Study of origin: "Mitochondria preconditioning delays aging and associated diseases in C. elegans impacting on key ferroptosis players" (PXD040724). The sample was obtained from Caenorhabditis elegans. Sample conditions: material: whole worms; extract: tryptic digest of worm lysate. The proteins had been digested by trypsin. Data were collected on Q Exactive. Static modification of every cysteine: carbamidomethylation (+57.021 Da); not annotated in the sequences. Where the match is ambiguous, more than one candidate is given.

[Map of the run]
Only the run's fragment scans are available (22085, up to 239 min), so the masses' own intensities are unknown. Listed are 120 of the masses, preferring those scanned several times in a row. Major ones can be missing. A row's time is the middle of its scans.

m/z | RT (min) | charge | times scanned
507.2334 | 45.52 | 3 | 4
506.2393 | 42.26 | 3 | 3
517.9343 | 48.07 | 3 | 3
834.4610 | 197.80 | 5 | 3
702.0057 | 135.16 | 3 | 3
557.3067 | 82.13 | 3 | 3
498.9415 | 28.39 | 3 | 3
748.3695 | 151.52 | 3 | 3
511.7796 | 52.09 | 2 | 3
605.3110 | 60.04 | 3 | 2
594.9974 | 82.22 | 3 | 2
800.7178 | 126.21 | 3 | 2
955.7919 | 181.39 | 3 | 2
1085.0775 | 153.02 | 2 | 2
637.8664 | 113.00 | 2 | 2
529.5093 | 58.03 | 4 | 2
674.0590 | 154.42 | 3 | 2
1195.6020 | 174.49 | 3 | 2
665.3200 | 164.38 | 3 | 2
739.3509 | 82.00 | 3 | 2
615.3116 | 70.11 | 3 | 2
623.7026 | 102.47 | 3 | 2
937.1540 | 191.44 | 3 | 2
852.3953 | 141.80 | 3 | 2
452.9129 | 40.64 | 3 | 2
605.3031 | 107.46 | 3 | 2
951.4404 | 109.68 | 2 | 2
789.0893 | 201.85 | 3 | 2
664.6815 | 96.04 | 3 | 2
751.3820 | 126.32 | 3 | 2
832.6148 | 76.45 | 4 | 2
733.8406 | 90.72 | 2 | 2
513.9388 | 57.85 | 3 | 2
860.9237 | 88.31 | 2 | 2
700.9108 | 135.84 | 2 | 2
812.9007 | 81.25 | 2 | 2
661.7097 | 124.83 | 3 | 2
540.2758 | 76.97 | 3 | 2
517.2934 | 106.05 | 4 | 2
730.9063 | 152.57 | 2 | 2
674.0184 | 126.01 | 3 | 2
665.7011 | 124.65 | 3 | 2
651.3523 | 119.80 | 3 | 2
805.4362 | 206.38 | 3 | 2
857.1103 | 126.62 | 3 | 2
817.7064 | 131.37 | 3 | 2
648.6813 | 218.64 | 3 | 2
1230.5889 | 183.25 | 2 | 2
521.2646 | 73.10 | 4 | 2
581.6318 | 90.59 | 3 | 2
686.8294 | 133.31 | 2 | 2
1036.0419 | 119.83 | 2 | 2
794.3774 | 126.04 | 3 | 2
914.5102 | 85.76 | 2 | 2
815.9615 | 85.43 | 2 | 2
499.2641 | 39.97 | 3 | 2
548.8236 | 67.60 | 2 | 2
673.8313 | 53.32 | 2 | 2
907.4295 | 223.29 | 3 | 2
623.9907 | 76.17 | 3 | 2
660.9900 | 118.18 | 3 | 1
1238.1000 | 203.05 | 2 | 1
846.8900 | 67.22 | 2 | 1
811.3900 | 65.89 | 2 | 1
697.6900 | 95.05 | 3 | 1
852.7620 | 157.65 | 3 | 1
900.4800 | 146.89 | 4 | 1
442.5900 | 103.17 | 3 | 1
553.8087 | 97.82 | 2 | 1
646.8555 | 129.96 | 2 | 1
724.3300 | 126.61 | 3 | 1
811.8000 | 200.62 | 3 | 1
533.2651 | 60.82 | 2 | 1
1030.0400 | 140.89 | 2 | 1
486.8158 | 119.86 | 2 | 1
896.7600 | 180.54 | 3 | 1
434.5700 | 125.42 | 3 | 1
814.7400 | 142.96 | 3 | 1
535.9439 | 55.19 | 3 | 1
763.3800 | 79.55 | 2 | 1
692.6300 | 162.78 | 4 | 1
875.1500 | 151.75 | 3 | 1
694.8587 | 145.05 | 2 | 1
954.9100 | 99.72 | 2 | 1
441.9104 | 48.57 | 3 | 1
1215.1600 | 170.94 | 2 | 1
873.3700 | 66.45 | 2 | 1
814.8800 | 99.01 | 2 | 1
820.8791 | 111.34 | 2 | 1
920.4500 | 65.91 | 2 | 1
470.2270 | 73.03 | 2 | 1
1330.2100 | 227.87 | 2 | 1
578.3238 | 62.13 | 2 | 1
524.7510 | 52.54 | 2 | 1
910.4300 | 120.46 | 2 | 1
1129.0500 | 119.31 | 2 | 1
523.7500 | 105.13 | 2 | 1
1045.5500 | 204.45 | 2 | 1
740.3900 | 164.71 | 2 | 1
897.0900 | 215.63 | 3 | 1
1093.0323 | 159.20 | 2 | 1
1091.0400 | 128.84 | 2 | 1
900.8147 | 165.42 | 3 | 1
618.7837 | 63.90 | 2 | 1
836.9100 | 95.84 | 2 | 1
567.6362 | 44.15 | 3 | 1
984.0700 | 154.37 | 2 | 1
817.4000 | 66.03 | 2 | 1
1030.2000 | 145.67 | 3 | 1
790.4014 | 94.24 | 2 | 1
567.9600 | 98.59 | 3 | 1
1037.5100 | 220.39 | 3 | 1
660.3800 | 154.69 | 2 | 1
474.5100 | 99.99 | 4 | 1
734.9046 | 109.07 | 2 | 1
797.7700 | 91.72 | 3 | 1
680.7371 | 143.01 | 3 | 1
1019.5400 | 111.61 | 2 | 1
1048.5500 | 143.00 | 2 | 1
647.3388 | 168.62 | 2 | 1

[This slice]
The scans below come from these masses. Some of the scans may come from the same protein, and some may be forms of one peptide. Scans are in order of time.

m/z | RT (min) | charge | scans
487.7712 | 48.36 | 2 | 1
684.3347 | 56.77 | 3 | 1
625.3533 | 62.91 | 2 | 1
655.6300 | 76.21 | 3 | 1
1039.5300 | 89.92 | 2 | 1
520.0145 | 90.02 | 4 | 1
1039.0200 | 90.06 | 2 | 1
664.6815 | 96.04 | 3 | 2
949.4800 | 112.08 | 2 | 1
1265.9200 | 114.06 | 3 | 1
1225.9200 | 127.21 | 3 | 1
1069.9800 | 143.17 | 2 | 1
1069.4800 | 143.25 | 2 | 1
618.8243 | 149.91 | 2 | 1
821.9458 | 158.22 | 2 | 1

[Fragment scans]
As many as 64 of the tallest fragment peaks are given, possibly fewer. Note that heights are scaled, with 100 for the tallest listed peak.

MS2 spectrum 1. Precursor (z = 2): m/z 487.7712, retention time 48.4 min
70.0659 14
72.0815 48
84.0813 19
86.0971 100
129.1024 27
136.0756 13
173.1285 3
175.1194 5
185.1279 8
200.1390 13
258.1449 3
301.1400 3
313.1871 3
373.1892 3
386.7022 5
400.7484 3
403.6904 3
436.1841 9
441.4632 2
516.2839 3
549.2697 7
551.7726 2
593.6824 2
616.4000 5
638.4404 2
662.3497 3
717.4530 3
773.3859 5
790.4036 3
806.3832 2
Fragment assignments: y3 +CEK (436.1841), y4 +I (549.2697), y5 +L (662.3497), y6 +Q (790.4036), b2 +IA (185.1279), b3 +Q (313.1871), y1-H2O (129.1024), y2-H2O (258.1449), y6-NH3 (773.3859), y6-H2O 2+ (386.7022), Imm-K-NH3 (84.0813), Imm-L/I (86.0971)
Suggested sequence: IAQLICEK
Certainty: 99%

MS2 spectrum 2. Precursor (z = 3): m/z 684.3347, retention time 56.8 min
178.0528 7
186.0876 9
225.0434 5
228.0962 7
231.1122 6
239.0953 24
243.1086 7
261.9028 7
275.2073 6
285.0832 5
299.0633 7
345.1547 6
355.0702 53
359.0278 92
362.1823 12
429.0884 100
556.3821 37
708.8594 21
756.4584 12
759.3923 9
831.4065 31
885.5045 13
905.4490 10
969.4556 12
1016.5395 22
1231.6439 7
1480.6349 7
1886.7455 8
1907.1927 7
Fragment assignments: y2 +KK (275.2073), y5 +PAL (556.3821), y7 +AE (756.4584), y8 +E (885.5045), y9 +M (1016.5395), y11 +NT (1231.6439), y13 2+ +GQ (708.8594), y14 2+ +T (759.3923), y16 2+ +GS (831.4065), b3 +GAG (186.0876), b4 +G (243.1086)
Suggested sequence: GAGGFGSTGQNTMEAEPALKK
Certainty: 99%

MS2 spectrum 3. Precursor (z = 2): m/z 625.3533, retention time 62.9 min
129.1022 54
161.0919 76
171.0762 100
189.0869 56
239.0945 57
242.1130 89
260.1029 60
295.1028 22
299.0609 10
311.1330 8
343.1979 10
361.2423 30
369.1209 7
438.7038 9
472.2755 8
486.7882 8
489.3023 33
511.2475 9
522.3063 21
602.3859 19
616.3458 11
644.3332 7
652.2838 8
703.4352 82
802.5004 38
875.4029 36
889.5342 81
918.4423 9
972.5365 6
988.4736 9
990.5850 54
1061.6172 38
Fragment assignments: y3 +ITK (361.2423), y4 +Q (489.3023), y5 +I (602.3859), y6 +T (703.4352), y7 +V (802.5004), y8 +S (889.5342), y9 +T (990.5850), y10 +A (1061.6172), b2 +TS (189.0869), y1-H2O (129.1022), y4-NH3 (472.2755), y9-H2O 2+ (486.7882), y10-H2O 2+ (522.3063), b2-H2O (171.0762), b3-H2O (242.1130), a2 (161.0919), precursor-H2O 2+ (616.3458), int(TIQ) (343.1979)
Suggested sequence: TSATSVTIQITK
Certainty: 99%

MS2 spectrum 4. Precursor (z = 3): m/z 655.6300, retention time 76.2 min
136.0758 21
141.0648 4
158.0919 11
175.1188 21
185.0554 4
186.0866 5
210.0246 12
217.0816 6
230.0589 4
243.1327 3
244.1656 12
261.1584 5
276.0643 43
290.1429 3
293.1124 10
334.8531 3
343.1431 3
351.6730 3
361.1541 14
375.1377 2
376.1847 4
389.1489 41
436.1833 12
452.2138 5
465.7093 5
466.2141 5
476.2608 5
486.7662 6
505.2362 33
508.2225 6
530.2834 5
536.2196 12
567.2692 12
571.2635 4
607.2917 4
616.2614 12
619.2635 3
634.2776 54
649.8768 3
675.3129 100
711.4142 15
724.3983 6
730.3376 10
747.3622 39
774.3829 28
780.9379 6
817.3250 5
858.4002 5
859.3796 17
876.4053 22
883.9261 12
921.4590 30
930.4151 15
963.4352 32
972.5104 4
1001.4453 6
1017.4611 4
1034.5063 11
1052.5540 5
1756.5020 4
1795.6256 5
Fragment assignments: y1 +R (175.1188), y2 +D (290.1429), y4 +NT (505.2362), y5 +E (634.2776), y6 +L (747.3622), y7 +E (876.4053), y8 +S (963.4352), b5 (567.2692), b6 +Y (730.3376), b7 +E (859.3796), b8 +A (930.4151), b8 2+ (465.7093), b9 +A (1001.4453), y1-NH3 (158.0919), y5-H2O (616.2614), y7-H2O (858.4002), int(SE) (217.0816), int(EL) (243.1327), int(YE) (293.1124), Imm-Y (136.0758), b8 2+ isotope (466.2141)
Suggested sequence: IGHCVYEAASELENTDR picked at isotope +1
Certainty: 99%

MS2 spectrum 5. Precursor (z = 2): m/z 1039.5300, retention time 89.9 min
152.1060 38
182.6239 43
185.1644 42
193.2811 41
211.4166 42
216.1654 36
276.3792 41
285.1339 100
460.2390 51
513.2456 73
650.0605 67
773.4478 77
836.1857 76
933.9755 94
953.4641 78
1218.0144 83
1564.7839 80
Fragment assignments: y8 (953.4641), y15 (1564.7839), b2 +HF (285.1339), b4 +ID (513.2456)
Suggested sequence: HFIDVGAGVIDSDYRGEVK picked at isotope +1
Certainty: 60%
Other candidates: something else - 40%

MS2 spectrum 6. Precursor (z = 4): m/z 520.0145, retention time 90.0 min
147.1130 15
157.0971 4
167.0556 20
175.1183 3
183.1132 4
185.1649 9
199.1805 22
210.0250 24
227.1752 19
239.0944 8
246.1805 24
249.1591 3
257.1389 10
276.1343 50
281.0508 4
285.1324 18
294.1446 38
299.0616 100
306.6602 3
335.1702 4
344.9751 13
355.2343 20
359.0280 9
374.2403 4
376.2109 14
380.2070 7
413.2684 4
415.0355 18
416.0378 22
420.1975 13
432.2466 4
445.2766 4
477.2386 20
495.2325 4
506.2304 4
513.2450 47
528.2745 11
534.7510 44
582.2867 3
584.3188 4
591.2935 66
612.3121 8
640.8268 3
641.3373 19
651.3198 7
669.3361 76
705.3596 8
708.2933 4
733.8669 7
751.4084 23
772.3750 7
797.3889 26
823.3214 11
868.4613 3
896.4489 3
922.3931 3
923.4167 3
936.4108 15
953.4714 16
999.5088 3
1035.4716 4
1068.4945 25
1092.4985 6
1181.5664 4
Fragment assignments: y1 +K (147.1130), y2 +V (246.1805), y4 +GE (432.2466), y6 +YR (751.4084), y6 2+ (376.2109), y8 +SD (953.4714), y8 2+ (477.2386), y9 +D (1068.4945), y9 2+ (534.7510), y10 +I (1181.5664), y10 2+ (591.2935), y11 2+ +V (640.8268), b2 +HF (285.1324), b4 +ID (513.2450), b5 +V (612.3121), b5 2+ (306.6602), b6 +G (669.3361), b6 2+ (335.1702), b8 +AG (797.3889), b9 +V (896.4489), y10-H2O 2+ (582.2867), b3-H2O (380.2070), b4-H2O (495.2325), b6-H2O (651.3198), a2 (257.1389), a5 (584.3188), a6 (641.3373), a9 (868.4613), int(VG) (157.0971)
Suggested sequence: HFIDVGAGVIDSDYRGEVK
Certainty: 99%

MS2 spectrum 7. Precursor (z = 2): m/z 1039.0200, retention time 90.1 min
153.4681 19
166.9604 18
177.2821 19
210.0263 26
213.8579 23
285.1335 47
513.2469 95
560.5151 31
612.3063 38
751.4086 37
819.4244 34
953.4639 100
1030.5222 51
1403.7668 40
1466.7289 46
Same neutral mass as scan 6, at another charge and at about the same time. Recurring here: that scan's b2, b4, b5, y6 and y8.
Fragment assignments: y6 (751.4086), y8 +SD (953.4639), b2 +HF (285.1335), b4 +ID (513.2469), b5 +V (612.3063)
Suggested sequence: HFIDVGAGVIDSDYRGEVK
Certainty: 90%

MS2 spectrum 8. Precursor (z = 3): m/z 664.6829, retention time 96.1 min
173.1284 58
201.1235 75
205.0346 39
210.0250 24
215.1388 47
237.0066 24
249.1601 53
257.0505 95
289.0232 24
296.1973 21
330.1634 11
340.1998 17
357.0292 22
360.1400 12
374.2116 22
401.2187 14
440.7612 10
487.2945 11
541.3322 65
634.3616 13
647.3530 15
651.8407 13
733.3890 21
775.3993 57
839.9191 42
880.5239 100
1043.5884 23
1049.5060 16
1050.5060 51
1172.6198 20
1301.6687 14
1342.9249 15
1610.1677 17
Fragment assignments: y5 (541.3322), y8 +PNK (880.5239), y8 2+ (440.7612), y9 +Y (1043.5884), y10 +E (1172.6198), y11 +E (1301.6687), y13 2+ +FT (775.3993), y14 2+ +E (839.9191), b2 +LS (201.1235), b3-H2O (296.1973), a2 (173.1284), int(SLE) (330.1634), int(PNK) (340.1998), int(TEE) (360.1400)
Suggested sequence: LSLEFTEEYPNKPPTVK
Certainty: 99%

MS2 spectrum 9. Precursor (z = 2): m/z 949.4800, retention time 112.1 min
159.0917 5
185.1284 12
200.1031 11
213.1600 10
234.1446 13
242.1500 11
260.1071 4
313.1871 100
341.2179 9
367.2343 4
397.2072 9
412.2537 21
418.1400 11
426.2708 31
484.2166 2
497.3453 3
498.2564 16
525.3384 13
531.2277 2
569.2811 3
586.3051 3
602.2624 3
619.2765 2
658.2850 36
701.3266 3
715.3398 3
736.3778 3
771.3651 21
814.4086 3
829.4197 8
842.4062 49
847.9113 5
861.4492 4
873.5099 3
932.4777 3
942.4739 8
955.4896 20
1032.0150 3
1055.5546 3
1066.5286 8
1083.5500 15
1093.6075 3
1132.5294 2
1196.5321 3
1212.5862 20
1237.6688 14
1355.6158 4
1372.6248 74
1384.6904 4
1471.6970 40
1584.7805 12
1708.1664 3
Fragment assignments: y2 +SK (234.1446), y3 +Y (397.2072), y4 +T (498.2564), y5 +C (658.2850), y6 +L (771.3651), y7 +A (842.4062), y8 +I (955.4896), y9 +Q (1083.5500), y10 +E (1212.5862), y11 +C (1372.6248), y12 +V (1471.6970), y13 +L (1584.7805), b2 +IA (185.1284), b3 +Q (313.1871), b4 +L (426.2708), b5 +V (525.3384), b7 +CE (814.4086), b8 +Q (942.4739), b9 +I (1055.5546), y9-NH3 (1066.5286), y14-H2O 2+ (847.9113), a5 (497.3453), int(AQ) (200.1031), int(LV) (213.1600), int(QL) (242.1500), int(VC) (260.1071), int(QLV) (341.2179), int(AQLV) (412.2537), int(CEQ) (418.1400)
Suggested sequence: IAQLVCEQIALCTYSK picked at isotope +1
Certainty: 99%

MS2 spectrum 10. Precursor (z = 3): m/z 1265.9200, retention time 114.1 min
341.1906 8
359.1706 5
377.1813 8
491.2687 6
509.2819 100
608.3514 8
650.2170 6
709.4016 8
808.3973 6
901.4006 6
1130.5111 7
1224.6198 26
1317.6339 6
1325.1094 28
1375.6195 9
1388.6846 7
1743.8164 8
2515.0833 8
Fragment assignments: y3 +HGK (341.1906), y5 +PA (509.2819), y6 +V (608.3514), y7 +T (709.4016), y12 (1224.6198), y15 2+ +DLY (808.3973), y26 2+ (1325.1094), y27 2+ +T (1375.6195), b3 +FTQ (377.1813), b3-H2O (359.1706), b8-NH3 (901.4006), b10-NH3 (1130.5111)
Suggested sequence: FTQLNENAQTPTYGSEEAAGADLYSAEDITVPAHGK
Certainty: 90%

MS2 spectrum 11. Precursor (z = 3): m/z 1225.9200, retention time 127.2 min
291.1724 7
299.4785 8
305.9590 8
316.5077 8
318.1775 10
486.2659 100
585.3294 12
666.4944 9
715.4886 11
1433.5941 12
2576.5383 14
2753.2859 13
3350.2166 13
Fragment assignments: y3 +NGK (318.1775), y5 +PA (486.2659), y6 +V (585.3294)
Suggested sequence: FTEMVGDAQKPTYGSISSAGADLYSAEDVVVPANGK picked at isotope +1
Certainty: 55%
Other candidates: FTEMVGDAQ[+0.9840]KPTYGSISSAGADLYSAEDVVVPANGK - 5%; something else - 40%

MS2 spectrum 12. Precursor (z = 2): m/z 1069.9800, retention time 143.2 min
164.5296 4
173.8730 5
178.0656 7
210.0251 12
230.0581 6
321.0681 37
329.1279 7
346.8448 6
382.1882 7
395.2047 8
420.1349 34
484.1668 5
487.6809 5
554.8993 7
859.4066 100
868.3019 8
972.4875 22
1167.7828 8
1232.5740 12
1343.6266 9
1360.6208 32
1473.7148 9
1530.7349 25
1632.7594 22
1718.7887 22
Fragment assignments: y3 +YGR (395.2047), y7 (859.4066), y8 +L (972.4875), y10 +ME (1232.5740), y11 +Q (1360.6208), y12 +I (1473.7148), y13 +G (1530.7349), b2 +CC (321.0681), b3 +V (420.1349)
Suggested sequence: CCVSTGIQMELPFGYYGR picked at isotope +1
Certainty: 99%

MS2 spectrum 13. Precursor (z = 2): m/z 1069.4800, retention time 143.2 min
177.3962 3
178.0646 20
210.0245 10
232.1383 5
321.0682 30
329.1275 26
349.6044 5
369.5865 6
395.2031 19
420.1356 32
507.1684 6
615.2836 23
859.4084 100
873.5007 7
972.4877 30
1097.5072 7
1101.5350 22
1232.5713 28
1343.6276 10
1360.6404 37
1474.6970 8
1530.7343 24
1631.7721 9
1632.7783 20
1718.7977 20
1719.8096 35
Fragment assignments: y2 +GR (232.1383), y3 +Y (395.2031), y5 +GY (615.2836), y7 +PF (859.4084), y8 +L (972.4877), y9 +E (1101.5350), y10 +M (1232.5713), y11 +Q (1360.6404), y13 +GI (1530.7343), y14 +T (1631.7721), y15 +S (1718.7977), b2 +CC (321.0682), b3 +V (420.1356), b4 +S (507.1684), y15 isotope (1719.8096)
Suggested sequence: CCVSTGIQMELPFGYYGR
Certainty: 99%

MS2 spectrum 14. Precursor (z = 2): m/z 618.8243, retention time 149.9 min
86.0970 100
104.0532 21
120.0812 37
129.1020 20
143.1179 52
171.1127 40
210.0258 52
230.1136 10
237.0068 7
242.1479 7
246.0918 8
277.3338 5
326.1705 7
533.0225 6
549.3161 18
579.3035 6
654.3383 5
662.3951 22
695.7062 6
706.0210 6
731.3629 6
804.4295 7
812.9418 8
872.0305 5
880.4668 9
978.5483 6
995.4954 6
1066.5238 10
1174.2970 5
Fragment assignments: y4 (549.3161), y5 +I (662.3951), y7 +SM (880.4668), y8 +D (995.4954), y9 +A (1066.5238), b2 +GL (171.1127), b3 +A (242.1479), a2 (143.1179), Imm-L/I (86.0970), Imm-M (104.0532), Imm-F (120.0812)
Suggested sequence: GLADSMINFLR
Certainty: 99%

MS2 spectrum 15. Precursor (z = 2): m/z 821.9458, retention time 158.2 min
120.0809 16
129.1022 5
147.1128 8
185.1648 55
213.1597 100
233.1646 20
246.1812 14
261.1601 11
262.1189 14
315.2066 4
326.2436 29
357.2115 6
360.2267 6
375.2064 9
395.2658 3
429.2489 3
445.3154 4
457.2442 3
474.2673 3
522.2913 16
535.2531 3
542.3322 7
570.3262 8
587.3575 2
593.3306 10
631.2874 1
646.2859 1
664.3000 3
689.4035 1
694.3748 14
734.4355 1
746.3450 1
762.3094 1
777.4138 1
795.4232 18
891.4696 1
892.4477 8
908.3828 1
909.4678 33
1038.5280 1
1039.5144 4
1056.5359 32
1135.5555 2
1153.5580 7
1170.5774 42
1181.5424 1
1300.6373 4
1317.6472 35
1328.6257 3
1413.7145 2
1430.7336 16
Fragment assignments: y1 +K (147.1128), y2 +V (246.1812), y4 +FE (522.2913), y5 +A (593.3306), y6 +T (694.3748), y7 +T (795.4232), y8 +N (909.4678), y9 +F (1056.5359), y10 +N (1170.5774), y11 +F (1317.6472), y12 +L (1430.7336), b2 +VL (213.1597), b3 +L (326.2436), b5 +FN (587.3575), y1-H2O (129.1022), y3-H2O (357.2115), y7-H2O (777.4138), y8-NH3 (892.4477), y9-H2O (1038.5280), y9-NH3 (1039.5144), y10-NH3 (1153.5580), y12-NH3 (1413.7145), b5-NH3 (570.3262), a2 (185.1648), int(LF-CO) (233.1646), int(LF) (261.1601), int(FN) (262.1189), Imm-F (120.0809)
Suggested sequence: VLLFNFNTTAFEVK
Certainty: 99%

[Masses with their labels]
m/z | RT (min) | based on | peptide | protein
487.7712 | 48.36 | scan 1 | IAQLICEK | dut-1
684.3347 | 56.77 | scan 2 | GAGGFGSTGQNTMEAEPALKK | dut-1
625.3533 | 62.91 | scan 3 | TSATSVTIQITK | dut-1
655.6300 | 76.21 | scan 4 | IGHCVYEAASELENTDR picked at isotope +1 | dut-1
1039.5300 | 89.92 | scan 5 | HFIDVGAGVIDSDYRGEVK picked at isotope +1 (uncertain) | dut-1, if the peptide is right
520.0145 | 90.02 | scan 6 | HFIDVGAGVIDSDYRGEVK | dut-1
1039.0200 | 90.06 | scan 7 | HFIDVGAGVIDSDYRGEVK | dut-1
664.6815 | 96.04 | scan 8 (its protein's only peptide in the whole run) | LSLEFTEEYPNKPPTVK | ubc-1 (rests on one peptide)
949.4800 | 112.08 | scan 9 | IAQLVCEQIALCTYSK picked at isotope +1 | dut-1
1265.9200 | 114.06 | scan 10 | FTQLNENAQTPTYGSEEAAGADLYSAEDITVPAHGK | dut-1
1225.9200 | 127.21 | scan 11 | FTEMVGDAQKPTYGSISSAGADLYSAEDVVVPANGK picked at isotope +1 (uncertain) | dut-1, if the peptide is right
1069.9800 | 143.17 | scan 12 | CCVSTGIQMELPFGYYGR picked at isotope +1 | dut-1
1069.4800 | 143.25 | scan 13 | CCVSTGIQMELPFGYYGR | dut-1
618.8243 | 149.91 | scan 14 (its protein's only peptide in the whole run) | GLADSMINFLR | simr-1 (rests on one peptide)
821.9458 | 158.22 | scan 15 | VLLFNFNTTAFEVK | dut-1

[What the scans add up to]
- Scans 1, 2, 3, 4, 6, 7, 9, 10, 12, 13 and 15: 9 peptides of dUTP diphosphatase (dut-1, G5EET2). These scans cover residues 97-129, 189-242, 290-335, 343-354 and 453-468 of its 491 residues. Scans 5 and 11 may belong here too.